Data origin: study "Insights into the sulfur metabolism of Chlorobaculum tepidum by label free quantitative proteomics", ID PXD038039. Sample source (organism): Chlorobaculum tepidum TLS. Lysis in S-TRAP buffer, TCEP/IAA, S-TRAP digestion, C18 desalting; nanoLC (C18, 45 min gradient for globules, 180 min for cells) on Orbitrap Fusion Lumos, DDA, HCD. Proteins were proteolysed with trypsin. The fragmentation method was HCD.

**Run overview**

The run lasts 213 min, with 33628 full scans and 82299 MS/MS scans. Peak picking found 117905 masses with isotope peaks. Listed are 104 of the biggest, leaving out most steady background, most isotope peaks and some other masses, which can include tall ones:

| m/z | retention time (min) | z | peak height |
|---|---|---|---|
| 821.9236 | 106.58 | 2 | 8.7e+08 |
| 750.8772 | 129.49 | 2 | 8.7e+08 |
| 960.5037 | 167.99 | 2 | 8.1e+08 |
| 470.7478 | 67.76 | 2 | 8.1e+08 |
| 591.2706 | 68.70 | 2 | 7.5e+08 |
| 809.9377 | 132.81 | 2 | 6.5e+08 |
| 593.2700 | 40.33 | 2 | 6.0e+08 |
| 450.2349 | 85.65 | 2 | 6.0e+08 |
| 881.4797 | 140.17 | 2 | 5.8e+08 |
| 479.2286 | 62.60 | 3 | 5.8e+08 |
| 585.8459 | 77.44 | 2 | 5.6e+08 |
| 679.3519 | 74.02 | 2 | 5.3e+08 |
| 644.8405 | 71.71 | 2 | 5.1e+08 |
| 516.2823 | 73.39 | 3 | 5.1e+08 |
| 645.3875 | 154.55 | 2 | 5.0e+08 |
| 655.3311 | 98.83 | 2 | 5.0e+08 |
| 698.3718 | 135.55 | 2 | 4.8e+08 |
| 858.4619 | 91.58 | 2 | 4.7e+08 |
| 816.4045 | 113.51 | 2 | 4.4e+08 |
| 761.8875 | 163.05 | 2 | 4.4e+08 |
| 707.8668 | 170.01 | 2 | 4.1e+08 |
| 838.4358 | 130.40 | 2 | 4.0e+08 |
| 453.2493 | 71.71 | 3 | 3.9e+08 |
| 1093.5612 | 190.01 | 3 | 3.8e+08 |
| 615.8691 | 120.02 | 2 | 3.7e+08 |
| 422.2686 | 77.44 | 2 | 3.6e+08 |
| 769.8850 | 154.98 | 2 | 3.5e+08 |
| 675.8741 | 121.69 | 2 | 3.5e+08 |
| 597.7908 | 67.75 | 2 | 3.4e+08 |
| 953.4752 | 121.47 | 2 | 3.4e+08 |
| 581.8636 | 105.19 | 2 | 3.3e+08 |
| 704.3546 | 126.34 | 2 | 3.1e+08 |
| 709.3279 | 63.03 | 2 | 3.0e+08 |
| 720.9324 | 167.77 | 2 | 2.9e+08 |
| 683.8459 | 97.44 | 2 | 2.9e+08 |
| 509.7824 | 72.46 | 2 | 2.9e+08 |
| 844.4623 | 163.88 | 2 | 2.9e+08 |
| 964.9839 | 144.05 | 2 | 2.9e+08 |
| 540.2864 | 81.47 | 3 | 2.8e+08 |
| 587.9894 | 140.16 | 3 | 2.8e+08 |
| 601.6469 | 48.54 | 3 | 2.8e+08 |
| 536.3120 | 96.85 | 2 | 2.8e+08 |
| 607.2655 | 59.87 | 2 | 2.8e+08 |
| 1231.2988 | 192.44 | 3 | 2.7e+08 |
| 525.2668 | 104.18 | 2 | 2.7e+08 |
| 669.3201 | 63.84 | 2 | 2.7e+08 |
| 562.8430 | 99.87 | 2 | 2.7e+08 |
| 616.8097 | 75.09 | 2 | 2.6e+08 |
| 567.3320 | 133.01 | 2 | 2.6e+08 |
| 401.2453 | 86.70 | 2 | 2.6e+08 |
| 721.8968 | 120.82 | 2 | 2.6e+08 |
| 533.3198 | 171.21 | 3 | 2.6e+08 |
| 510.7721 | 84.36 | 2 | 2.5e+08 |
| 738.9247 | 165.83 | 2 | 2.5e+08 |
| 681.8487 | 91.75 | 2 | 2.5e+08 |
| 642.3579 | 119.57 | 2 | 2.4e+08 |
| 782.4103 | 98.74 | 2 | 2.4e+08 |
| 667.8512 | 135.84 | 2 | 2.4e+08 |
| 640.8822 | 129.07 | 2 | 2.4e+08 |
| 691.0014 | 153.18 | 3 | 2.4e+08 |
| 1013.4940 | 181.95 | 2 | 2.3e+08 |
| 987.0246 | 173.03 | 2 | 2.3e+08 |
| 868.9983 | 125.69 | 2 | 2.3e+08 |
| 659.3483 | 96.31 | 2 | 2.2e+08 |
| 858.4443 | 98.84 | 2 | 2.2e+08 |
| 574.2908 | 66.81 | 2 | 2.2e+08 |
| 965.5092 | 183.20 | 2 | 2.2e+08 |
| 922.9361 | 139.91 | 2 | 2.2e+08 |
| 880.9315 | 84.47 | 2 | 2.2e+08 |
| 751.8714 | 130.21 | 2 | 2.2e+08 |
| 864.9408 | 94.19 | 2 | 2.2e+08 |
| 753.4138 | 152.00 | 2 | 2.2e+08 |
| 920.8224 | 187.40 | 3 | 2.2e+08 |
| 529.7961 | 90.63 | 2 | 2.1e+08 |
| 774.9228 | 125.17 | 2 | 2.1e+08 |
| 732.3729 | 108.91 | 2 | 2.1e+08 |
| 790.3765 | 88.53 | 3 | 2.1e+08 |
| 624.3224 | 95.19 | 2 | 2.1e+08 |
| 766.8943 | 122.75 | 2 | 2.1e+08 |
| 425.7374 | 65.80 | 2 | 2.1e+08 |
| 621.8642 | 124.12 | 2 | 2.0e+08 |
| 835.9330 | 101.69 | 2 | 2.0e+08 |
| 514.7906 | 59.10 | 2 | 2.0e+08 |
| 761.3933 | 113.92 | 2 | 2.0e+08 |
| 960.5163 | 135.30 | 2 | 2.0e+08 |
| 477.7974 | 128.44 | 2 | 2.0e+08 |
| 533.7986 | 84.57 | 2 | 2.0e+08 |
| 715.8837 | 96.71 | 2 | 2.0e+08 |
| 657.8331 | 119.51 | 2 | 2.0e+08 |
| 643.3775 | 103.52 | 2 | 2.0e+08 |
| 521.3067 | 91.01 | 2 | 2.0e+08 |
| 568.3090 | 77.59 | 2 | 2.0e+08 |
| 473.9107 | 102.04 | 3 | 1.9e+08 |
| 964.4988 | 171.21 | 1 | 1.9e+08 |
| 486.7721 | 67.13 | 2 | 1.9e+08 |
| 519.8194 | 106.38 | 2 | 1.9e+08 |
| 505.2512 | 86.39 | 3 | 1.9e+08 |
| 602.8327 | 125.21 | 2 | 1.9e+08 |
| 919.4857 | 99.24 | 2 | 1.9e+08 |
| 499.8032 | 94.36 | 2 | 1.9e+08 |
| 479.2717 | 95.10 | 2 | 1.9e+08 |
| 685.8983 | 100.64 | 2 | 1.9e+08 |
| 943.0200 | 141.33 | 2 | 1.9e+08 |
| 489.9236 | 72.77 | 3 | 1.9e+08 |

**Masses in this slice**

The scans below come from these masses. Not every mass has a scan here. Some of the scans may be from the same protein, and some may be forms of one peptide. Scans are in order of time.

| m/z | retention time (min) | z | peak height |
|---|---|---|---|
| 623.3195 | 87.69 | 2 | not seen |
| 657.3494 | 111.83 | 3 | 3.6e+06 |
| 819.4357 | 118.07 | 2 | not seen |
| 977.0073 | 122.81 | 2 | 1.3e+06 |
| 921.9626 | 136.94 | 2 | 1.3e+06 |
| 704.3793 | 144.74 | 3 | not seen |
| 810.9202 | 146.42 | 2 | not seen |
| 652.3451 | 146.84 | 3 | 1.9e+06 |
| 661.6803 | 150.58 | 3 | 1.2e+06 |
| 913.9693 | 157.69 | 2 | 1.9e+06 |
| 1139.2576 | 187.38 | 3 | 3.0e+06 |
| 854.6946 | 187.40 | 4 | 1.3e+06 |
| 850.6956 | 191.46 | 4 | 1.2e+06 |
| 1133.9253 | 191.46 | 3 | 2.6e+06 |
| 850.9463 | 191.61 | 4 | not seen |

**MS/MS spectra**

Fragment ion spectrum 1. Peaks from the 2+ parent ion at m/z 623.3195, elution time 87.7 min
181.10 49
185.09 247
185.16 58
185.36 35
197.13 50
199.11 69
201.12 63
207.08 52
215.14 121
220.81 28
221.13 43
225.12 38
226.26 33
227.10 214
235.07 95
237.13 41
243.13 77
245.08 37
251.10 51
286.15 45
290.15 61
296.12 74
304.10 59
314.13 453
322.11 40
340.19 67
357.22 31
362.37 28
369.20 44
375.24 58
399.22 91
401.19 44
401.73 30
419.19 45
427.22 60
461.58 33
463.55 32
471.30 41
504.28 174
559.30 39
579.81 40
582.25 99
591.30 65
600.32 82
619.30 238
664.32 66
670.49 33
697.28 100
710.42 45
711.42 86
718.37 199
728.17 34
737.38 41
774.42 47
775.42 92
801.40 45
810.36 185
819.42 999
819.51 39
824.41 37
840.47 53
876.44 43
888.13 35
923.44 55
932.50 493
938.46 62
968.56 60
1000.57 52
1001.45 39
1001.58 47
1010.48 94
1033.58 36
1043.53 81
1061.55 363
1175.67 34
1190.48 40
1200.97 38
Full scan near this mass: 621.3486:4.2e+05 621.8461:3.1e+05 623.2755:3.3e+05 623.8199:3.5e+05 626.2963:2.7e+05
Peak identities:
m/z 375.24: y3
m/z 504.28: y4
m/z 619.30: y5
m/z 718.37: y6
m/z 819.42: y7
m/z 932.50: y8
m/z 1061.55: y9
m/z 579.81: y10^2
m/z 185.09: b2
m/z 314.13: b3
m/z 427.22: b4
m/z 357.22: y3-H2O
m/z 1043.53: y9-H2O
m/z 296.12: b3-H2O
m/z 399.22: a4
m/z 197.13: int. IT-H2O
m/z 199.11: int. PE-CO
m/z 201.12: int. TV
m/z 215.14: int. IT
m/z 225.12: int. EI-H2O
m/z 227.10: int. PE
m/z 243.13: int. EI
m/z 245.08: int. DE
m/z 340.19: int. PEI
Possible identities: {"SPEITVDESLR": "99%"}
Protein: Quinolinate synthase (nadA, Q8KEW2)

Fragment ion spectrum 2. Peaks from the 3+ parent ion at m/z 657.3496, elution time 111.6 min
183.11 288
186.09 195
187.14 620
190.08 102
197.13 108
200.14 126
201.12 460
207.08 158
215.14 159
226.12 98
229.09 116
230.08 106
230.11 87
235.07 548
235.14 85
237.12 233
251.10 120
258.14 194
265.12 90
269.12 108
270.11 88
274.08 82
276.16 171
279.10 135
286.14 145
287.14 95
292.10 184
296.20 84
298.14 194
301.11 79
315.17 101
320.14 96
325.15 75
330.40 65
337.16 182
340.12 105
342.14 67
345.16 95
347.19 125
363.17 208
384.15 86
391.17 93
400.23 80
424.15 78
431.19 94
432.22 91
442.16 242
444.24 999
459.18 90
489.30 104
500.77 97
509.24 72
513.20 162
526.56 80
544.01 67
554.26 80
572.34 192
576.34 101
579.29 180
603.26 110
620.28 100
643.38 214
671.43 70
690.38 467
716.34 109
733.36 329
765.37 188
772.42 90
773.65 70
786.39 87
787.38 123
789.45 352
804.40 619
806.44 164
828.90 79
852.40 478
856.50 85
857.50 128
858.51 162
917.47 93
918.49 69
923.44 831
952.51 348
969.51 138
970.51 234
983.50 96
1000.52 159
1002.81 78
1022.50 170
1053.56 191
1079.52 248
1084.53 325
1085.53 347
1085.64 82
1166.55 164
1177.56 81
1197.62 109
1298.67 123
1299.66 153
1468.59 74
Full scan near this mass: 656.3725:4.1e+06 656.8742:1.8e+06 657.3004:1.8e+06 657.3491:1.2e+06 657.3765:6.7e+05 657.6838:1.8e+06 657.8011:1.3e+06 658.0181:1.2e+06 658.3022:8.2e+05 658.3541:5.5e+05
Peak identities:
m/z 489.30: y5
m/z 576.34: y6
m/z 690.38: y7
m/z 789.45: y8
m/z 952.51: y9
m/z 1053.56: y10
m/z 337.16: b3
m/z 620.28: b6
m/z 733.36: b7
m/z 804.40: b8
m/z 772.42: y8-NH3
m/z 320.14: b3-NH3
m/z 603.26: b6-NH3
m/z 716.34: b7-NH3
m/z 786.39: b8-H2O
m/z 787.38: b8-NH3
m/z 1000.52: b10-H2O
m/z 500.77: b10-H2O^2
m/z 230.11: int. SAA
Possible identities: {"QAHPDAIAITYVNSSAAIK": "99%"}
Protein: Quinolinate synthase (nadA, Q8KEW2)
Probable second peptide in the scan: M[Oxidation]SGVASWFQER/2 at m/z 657.30, with b2 235.07, b3 292.10, b4 391.17, y3 432.22, y4 579.29, y5 765.37, y6 852.40, y7 923.44, y8 1022.50, y9 1079.52, y10 1166.55

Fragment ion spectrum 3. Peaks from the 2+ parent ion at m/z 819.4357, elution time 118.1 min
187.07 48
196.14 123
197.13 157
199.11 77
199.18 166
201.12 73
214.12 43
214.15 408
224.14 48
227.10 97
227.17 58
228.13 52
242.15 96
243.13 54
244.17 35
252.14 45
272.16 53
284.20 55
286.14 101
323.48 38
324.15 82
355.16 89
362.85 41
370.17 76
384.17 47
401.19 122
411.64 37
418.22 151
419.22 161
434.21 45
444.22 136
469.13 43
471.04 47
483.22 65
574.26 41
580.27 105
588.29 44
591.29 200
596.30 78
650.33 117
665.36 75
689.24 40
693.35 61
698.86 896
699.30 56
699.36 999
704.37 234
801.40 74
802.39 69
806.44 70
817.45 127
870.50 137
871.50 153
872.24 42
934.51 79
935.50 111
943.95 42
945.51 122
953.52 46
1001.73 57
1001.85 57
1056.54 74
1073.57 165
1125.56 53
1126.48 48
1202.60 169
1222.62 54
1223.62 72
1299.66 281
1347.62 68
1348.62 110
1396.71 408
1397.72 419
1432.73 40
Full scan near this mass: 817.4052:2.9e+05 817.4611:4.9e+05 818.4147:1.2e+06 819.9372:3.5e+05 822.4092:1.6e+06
Peak identities:
m/z 444.22: y4
m/z 591.29: y5
m/z 704.37: y6
m/z 817.45: y7
m/z 945.51: y8
m/z 1073.57: y9
m/z 1202.60: y10
m/z 1299.66: y11
m/z 650.33: y11^2
m/z 1396.71: y12
m/z 698.86: y12^2
m/z 242.15: b2
m/z 693.35: b6
m/z 370.17: y3-NH3
m/z 574.26: y5-NH3
m/z 1056.54: y9-NH3
m/z 224.14: b2-H2O
m/z 214.15: a2
m/z 665.36: a6
m/z 199.11: int. PE-CO
m/z 199.18: int. II-CO
m/z 227.10: int. PE
m/z 227.17: int. II
m/z 324.15: int. PPE
m/z 355.16: int. PEQ
m/z 483.22: int. PEQQ
m/z 580.27: int. PPEQQ
m/z 596.30: int. PEQQI
m/z 699.36: y12^2 M+1
m/z 1397.72: y12 M+1
Possible identities: {"QIPPEQQIIFGPDR": "99%"}
Protein: Quinolinate synthase (nadA, Q8KEW2)

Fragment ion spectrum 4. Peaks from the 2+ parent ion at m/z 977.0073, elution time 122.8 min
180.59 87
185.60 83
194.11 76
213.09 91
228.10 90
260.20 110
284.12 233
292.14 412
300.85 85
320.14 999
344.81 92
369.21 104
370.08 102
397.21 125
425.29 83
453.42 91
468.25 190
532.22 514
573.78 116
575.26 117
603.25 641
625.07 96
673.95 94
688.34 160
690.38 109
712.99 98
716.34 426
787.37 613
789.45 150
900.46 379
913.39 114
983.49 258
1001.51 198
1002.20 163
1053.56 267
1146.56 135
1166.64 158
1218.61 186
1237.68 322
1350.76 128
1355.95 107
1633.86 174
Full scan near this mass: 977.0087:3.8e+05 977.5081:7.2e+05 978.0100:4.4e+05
Relative to scan 2, the neutral mass is about 17.03 Da lighter. The peaks in common include scan 2's y7, y8 and y10. Moved by the same mass: scan 2's b3 to 320.14, b6 to 603.25, b7 to 716.34, b8 to 787.37.
Peak identities:
m/z 260.20: y2
m/z 690.38: y7
m/z 789.45: y8
m/z 1053.56: y10
m/z 1166.64: y11
m/z 1237.68: y12
m/z 1350.76: y13
m/z 320.14: b3
m/z 532.22: b5
m/z 603.25: b6
m/z 716.34: b7
m/z 787.37: b8
m/z 900.46: b9
m/z 1001.51: b10
m/z 468.25: y9-NH3^2
m/z 983.49: b10-H2O
m/z 1146.56: b11-H2O
m/z 573.78: b11-H2O^2
m/z 292.14: a3
m/z 575.26: a6
m/z 688.34: a7
m/z 213.09: int. PD
m/z 284.12: int. PDA
m/z 397.21: int. PDAI
Possible identities: {"[Gln->pyro-Glu]-QAHPDAIAITYVNSSAAIK": "99%"}
Protein: Quinolinate synthase (nadA, Q8KEW2)

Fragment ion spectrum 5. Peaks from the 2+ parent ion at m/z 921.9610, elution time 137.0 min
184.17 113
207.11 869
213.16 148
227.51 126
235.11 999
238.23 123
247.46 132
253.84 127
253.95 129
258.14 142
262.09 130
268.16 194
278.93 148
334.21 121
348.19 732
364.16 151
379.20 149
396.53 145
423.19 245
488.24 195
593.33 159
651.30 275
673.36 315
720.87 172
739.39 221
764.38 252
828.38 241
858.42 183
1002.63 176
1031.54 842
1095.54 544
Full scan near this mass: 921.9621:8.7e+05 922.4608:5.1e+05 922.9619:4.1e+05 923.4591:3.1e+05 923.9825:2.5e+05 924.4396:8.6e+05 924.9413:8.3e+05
Peak identities:
m/z 423.19: y3
m/z 828.38: y6
m/z 1095.54: y9
m/z 235.11: b2
m/z 348.19: b3
m/z 258.14: y2-H2O
m/z 488.24: y4-CH4SO
m/z 651.30: y5-CH4SO
m/z 764.38: y6-CH4SO
m/z 1031.54: y9-CH4SO
m/z 207.11: a2
m/z 213.16: int. IV
m/z 268.16: int. PGI
m/z 673.36: int. PGILYE
Possible identities: {"SFIVATEPGILYEM[Oxidation]EK": "90%"}
Protein: Quinolinate synthase (nadA, Q8KEW2)

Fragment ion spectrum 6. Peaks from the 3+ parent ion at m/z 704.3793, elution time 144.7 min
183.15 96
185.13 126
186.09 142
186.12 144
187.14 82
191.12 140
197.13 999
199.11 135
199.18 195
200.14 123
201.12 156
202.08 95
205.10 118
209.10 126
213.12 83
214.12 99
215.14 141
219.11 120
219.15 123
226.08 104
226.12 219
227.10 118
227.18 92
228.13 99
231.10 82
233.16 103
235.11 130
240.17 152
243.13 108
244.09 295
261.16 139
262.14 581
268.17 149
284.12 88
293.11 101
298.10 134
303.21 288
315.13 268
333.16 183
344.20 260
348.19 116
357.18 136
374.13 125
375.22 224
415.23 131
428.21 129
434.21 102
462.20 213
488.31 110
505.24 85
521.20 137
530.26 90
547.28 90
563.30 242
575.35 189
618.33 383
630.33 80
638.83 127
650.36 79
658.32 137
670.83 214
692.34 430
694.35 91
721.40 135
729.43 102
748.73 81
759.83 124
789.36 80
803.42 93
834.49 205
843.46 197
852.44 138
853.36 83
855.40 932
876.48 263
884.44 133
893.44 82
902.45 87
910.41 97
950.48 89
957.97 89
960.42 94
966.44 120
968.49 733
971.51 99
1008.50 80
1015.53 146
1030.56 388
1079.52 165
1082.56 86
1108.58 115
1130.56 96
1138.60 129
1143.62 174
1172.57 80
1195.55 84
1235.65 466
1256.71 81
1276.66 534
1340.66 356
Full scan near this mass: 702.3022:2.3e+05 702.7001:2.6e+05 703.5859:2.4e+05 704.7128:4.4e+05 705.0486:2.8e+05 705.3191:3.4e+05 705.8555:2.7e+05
Peak identities:
m/z 303.21: y2
m/z 563.30: y4
m/z 692.34: y5
m/z 855.40: y6
m/z 968.49: y7
m/z 1138.60: y9
m/z 1235.65: y10
m/z 618.33: y10^2
m/z 876.48: b8
m/z 1030.56: b10
m/z 415.23: y3-NH3
m/z 950.48: y7-H2O
m/z 199.11: b2-NH3
m/z 729.43: b7-H2O
m/z 268.17: int. PGI
m/z 284.12: int. EPG
m/z 348.19: int. SFI
Possible identities: {"KSFIVATEPGILYEMEKR": "99%"}
Protein: Quinolinate synthase (nadA, Q8KEW2)

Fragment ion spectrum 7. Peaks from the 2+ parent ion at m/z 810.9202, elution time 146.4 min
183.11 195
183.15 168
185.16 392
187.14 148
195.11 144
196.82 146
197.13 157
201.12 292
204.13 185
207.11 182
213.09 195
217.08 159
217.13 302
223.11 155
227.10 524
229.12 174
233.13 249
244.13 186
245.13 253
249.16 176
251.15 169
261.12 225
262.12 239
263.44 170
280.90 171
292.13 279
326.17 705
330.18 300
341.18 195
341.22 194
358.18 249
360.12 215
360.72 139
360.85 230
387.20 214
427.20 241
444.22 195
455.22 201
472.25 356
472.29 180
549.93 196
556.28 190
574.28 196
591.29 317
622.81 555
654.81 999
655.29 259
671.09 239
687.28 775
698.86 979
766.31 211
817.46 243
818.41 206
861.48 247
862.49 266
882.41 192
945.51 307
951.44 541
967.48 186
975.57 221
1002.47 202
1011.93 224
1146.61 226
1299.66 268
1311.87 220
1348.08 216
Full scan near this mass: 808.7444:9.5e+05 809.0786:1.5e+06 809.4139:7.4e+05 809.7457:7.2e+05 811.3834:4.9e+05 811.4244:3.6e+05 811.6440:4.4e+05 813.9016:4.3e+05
Relative to scan 3, the neutral mass is about 17.03 Da lighter. Recurring here: scan 3's y4, y5, y7, y8, y11 and y12^2.
Peak identities:
m/z 387.20: y3
m/z 444.22: y4
m/z 591.29: y5
m/z 817.46: y7
m/z 945.51: y8
m/z 1299.66: y11
m/z 698.86: y12^2
m/z 207.11: b2-H2O
m/z 197.13: a2
Possible identities: {"[Gln->pyro-Glu]-QIPPEQQIIFGPDR": "99%"}
Protein: Quinolinate synthase (nadA, Q8KEW2)

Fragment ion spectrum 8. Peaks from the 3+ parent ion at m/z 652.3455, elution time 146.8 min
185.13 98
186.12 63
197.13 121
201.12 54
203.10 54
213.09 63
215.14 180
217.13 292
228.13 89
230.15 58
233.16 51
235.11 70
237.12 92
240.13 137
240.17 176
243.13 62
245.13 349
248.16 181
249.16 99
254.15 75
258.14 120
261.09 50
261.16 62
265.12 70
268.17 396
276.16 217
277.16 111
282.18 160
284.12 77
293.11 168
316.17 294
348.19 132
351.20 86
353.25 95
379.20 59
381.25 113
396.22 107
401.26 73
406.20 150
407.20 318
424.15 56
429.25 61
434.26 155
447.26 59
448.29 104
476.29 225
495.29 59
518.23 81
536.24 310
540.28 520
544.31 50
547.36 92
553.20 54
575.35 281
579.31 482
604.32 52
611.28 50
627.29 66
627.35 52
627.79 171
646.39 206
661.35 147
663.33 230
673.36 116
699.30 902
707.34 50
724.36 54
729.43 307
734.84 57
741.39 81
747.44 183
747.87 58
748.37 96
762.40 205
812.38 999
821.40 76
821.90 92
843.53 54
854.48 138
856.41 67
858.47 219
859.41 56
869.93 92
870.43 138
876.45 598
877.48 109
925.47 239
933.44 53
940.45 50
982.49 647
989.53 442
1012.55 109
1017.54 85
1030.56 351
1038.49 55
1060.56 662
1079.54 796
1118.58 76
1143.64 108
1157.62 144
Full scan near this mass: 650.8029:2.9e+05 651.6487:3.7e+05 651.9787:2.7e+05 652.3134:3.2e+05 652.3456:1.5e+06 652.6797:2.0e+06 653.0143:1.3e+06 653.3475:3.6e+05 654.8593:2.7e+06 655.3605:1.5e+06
Against scan 6, the neutral mass is about 156.10 Da lighter. Recurring here: that scan's b10. Shifted by that mass: scan 6's y4 to 407.20 (y3 here), y5 to 536.24 (y4 here), y6 to 699.30 (y5 here), y7 to 812.38 (y6 here), y9 to 982.49 (y8 here).
Peak identities:
m/z 276.16: y2
m/z 407.20: y3
m/z 536.24: y4
m/z 699.30: y5
m/z 812.38: y6
m/z 925.47: y7
m/z 982.49: y8
m/z 1079.54: y9
m/z 540.28: y9^2
m/z 476.29: b4
m/z 575.35: b5
m/z 646.39: b6
m/z 747.44: b7
m/z 1030.56: b10
m/z 1143.64: b11
m/z 258.14: y2-H2O
m/z 518.23: y4-H2O
m/z 729.43: b7-H2O
m/z 858.47: b8-H2O
m/z 1012.55: b10-H2O
m/z 448.29: a4
m/z 547.36: a5
m/z 233.16: int. FI-CO
m/z 235.11: int. SF
m/z 249.16: int. LY-CO
m/z 261.09: int. EM
m/z 261.16: int. FI
m/z 265.12: int. YE-CO
m/z 268.17: int. PGI
m/z 277.16: int. LY
m/z 284.12: int. EPG
m/z 293.11: int. YE
m/z 348.19: int. SFI
m/z 381.25: int. PGIL
m/z 406.20: int. LYE
m/z 424.15: int. YEM
m/z 447.26: int. SFIV
m/z 544.31: int. PGILY
m/z 673.36: int. PGILYE
Possible identities: {"KSFIVATEPGILYEMEK": "99%"}
Protein: Quinolinate synthase (nadA, Q8KEW2)

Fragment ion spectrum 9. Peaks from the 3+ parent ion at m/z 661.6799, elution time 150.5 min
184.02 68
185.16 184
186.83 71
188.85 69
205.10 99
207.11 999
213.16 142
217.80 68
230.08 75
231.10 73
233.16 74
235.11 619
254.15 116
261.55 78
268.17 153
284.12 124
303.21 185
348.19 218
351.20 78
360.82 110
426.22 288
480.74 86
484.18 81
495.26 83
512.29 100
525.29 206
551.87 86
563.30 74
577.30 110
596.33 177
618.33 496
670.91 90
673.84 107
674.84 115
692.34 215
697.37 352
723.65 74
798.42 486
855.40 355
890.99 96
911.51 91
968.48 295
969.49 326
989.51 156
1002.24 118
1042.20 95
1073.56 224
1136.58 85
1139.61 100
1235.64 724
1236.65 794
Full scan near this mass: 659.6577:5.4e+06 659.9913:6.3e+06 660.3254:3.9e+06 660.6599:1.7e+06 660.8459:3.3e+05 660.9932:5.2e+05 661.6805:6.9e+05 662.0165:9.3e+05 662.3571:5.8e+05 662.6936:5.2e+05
Compared with scan 6, the neutral mass is about 128.10 Da lighter. Recurring here: that scan's y2, y4, y5, y6, y7, y10 and y10^2.
Peak identities:
m/z 303.21: y2
m/z 563.30: y4
m/z 692.34: y5
m/z 855.40: y6
m/z 968.48: y7
m/z 1235.64: y10
m/z 618.33: y10^2
m/z 235.11: b2
m/z 348.19: b3
m/z 673.84: y11-H2O^2
m/z 207.11: a2
m/z 185.16: int. IV-CO
m/z 213.16: int. IV
m/z 231.10: int. TE
m/z 268.17: int. PGI
m/z 284.12: int. EPG
m/z 969.49: y7 M+1
m/z 1236.65: y10 M+1
Possible identities: {"SFIVATEPGILYEMEKR": "99%"}
Protein: Quinolinate synthase (nadA, Q8KEW2)

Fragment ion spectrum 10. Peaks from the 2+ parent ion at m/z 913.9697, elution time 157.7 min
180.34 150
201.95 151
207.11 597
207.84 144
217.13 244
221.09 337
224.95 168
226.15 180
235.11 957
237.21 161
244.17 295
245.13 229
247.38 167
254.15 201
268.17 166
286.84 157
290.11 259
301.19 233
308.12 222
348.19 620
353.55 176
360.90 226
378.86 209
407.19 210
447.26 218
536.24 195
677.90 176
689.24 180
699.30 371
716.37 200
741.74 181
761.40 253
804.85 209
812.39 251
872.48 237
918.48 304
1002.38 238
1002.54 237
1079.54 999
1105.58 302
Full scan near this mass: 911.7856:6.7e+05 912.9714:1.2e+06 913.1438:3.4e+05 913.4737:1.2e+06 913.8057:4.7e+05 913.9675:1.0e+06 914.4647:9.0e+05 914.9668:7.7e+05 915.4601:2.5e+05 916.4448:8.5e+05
Relative to scan 5, this peptide measures about 15.98 Da lighter. Shared peaks include that scan's b2 and b3. Shifted by that mass: scan 5's y6 to 812.39, y9 to 1079.54.
Peak identities:
m/z 407.19: y3
m/z 536.24: y4
m/z 699.30: y5
m/z 812.39: y6
m/z 1079.54: y9
m/z 235.11: b2
m/z 348.19: b3
m/z 447.26: b4
m/z 207.11: a2
m/z 268.17: int. PGI
Possible identities: {"SFIVATEPGILYEMEK": "99%"}
Protein: Quinolinate synthase (nadA, Q8KEW2)

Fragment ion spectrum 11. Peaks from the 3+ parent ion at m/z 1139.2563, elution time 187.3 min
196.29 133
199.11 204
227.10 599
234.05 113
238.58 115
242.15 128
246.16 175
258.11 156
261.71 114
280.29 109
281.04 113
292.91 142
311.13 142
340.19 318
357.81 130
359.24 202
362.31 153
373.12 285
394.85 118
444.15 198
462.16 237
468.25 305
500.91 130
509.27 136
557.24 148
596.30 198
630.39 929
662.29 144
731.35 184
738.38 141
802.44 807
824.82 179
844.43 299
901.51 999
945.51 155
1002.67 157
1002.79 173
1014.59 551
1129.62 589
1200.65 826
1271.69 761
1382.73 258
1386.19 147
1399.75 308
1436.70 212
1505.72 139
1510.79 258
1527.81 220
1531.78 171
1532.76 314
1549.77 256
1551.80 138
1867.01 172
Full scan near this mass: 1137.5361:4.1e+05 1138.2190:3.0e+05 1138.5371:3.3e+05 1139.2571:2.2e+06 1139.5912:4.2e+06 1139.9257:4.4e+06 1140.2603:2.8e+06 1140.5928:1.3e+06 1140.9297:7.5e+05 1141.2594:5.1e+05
Peak identities:
m/z 246.16: y2
m/z 359.24: y3
m/z 630.39: y6
m/z 802.44: y8
m/z 901.51: y9
m/z 1014.59: y10
m/z 1129.62: y11
m/z 1200.65: y12
m/z 1271.69: y13
m/z 1399.75: y14
m/z 1527.81: y15
m/z 462.16: b4
m/z 1549.77: b13
m/z 1382.73: y14-NH3
m/z 1510.79: y15-NH3
m/z 373.12: b3-H2O
m/z 444.15: b4-H2O
m/z 557.24: b5-H2O
m/z 945.51: b9-CH4SO
m/z 199.11: int. PE-CO
m/z 227.10: int. PE
m/z 242.15: int. IQ
m/z 258.11: int. AAD
m/z 340.19: int. LPE
m/z 468.25: int. PEIQ
m/z 596.30: int. PEIQQ
Possible identities: {"EM[Oxidation]NAIILAHYYTLPEIQQAADIVGDSLALAR": "90%"}
Protein: Quinolinate synthase (nadA, Q8KEW2)

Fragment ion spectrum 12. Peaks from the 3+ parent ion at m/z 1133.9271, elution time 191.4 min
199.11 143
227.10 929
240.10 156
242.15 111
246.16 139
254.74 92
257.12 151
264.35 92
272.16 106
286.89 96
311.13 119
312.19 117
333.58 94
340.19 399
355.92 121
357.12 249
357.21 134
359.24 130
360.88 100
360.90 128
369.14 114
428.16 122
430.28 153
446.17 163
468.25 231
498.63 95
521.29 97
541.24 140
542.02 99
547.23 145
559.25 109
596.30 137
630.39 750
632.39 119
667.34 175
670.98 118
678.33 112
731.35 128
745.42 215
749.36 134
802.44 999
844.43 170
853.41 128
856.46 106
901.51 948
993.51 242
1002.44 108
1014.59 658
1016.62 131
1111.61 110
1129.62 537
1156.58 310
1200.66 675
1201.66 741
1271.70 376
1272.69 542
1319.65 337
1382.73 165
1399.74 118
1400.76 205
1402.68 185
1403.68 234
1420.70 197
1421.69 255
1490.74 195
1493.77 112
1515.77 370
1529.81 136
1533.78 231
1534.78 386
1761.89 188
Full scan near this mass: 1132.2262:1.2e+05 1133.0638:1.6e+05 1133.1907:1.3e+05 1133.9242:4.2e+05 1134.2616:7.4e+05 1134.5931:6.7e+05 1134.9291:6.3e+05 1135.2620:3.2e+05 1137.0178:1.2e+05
Relative to scan 11, the neutral mass is about 15.99 Da lighter. The peaks in common include scan 11's y3, y6, y8, y9, y10, y11, y12 and y13. Moved by the same mass: scan 11's b4 to 446.17, b13 to 1533.78.
Peak identities:
m/z 246.16: y2
m/z 359.24: y3
m/z 430.28: y4
m/z 630.39: y6
m/z 745.42: y7
m/z 802.44: y8
m/z 901.51: y9
m/z 1014.59: y10
m/z 1129.62: y11
m/z 1200.66: y12
m/z 1271.70: y13
m/z 446.17: b4
m/z 559.25: b5
m/z 856.46: b8
m/z 993.51: b9
m/z 1156.58: b10
m/z 1319.65: b11
m/z 1420.70: b12
m/z 1533.78: b13
m/z 1111.61: y11-H2O
m/z 1382.73: y14-NH3
m/z 357.12: b3-H2O
m/z 428.16: b4-H2O
m/z 541.24: b5-H2O
m/z 1402.68: b12-H2O
m/z 1515.77: b13-H2O
m/z 199.11: int. PE-CO
m/z 227.10: int. PE
m/z 242.15: int. IQ
m/z 257.12: int. QQ
m/z 272.16: int. SLA
m/z 312.19: int. TLP
m/z 340.19: int. LPE
m/z 468.25: int. PEIQ
m/z 596.30: int. PEIQQ
m/z 667.34: int. PEIQQA
m/z 1201.66: y12 M+1
m/z 1272.69: y13 M+1
m/z 1403.68: b12-H2O M+1
m/z 1421.69: b12 M+1
m/z 1534.78: b13 M+1
Possible identities: {"EMNAIILAHYYTLPEIQQAADIVGDSLALAR": "99%"}
Protein: Quinolinate synthase (nadA, Q8KEW2)

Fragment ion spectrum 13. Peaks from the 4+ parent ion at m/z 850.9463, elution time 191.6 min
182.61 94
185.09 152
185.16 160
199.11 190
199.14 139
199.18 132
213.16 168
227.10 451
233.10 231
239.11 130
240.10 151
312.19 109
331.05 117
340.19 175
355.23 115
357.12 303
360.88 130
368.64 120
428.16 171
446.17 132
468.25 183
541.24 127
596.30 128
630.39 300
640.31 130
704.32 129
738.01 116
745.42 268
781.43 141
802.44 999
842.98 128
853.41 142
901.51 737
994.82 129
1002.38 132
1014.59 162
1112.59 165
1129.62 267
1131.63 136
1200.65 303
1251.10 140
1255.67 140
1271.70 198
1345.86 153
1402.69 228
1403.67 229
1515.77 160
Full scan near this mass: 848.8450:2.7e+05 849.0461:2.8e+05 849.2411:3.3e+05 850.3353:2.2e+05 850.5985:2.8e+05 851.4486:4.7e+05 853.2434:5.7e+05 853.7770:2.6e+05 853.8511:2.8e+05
Peak identities:
m/z 630.39: y6
m/z 745.42: y7
m/z 802.44: y8
m/z 901.51: y9
m/z 1014.59: y10
m/z 1129.62: y11
m/z 1200.65: y12
m/z 1271.70: y13
m/z 446.17: b4
m/z 1112.59: y11-NH3
m/z 357.12: b3-H2O
m/z 428.16: b4-H2O
m/z 541.24: b5-H2O
m/z 1402.69: b12-H2O
m/z 1403.67: b12-NH3
m/z 1515.77: b13-H2O
m/z 233.10: a2
m/z 185.16: int. IV-CO
m/z 199.11: int. PE-CO
m/z 213.16: int. IV
m/z 227.10: int. PE
m/z 312.19: int. TLP
m/z 340.19: int. LPE
m/z 468.25: int. PEIQ
m/z 596.30: int. PEIQQ
Possible identities: {"EMNAIILAHYYTLPEIQQAADIVGDSLALAR selected as M+1": "90%"}
Protein: Quinolinate synthase (nadA, Q8KEW2)

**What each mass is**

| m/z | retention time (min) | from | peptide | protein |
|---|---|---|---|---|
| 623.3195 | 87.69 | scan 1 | SPEITVDESLR | nadA |
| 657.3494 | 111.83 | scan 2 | QAHPDAIAITYVNSSAAIK | nadA |
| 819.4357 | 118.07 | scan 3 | QIPPEQQIIFGPDR | nadA |
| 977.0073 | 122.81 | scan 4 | [Gln->pyro-Glu]-QAHPDAIAITYVNSSAAIK | nadA |
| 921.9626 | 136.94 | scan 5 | SFIVATEPGILYEM[Oxidation]EK | nadA |
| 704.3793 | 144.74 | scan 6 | KSFIVATEPGILYEMEKR | nadA |
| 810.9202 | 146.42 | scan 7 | [Gln->pyro-Glu]-QIPPEQQIIFGPDR | nadA |
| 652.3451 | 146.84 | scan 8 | KSFIVATEPGILYEMEK | nadA |
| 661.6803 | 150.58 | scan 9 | SFIVATEPGILYEMEKR | nadA |
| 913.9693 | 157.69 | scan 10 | SFIVATEPGILYEMEK | nadA |
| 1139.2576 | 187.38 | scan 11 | EM[Oxidation]NAIILAHYYTLPEIQQAADIVGDSLALAR | nadA |
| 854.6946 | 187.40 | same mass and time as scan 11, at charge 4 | EM[Oxidation]NAIILAHYYTLPEIQQAADIVGDSLALAR | nadA |
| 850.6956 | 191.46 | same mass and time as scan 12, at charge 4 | EMNAIILAHYYTLPEIQQAADIVGDSLALAR | nadA |
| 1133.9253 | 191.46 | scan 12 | EMNAIILAHYYTLPEIQQAADIVGDSLALAR | nadA |
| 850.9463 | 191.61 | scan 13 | EMNAIILAHYYTLPEIQQAADIVGDSLALAR selected as M+1 | nadA |

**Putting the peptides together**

- Scans 1, 2, 3, 4, 5, 6, 7, 8, 9, 10, 11, 12 and 13: 8 peptides of Quinolinate synthase (nadA, Q8KEW2). These scans cover residues 29-59, 115-133, 151-164, 241-258 and 297-307 of its 322 residues.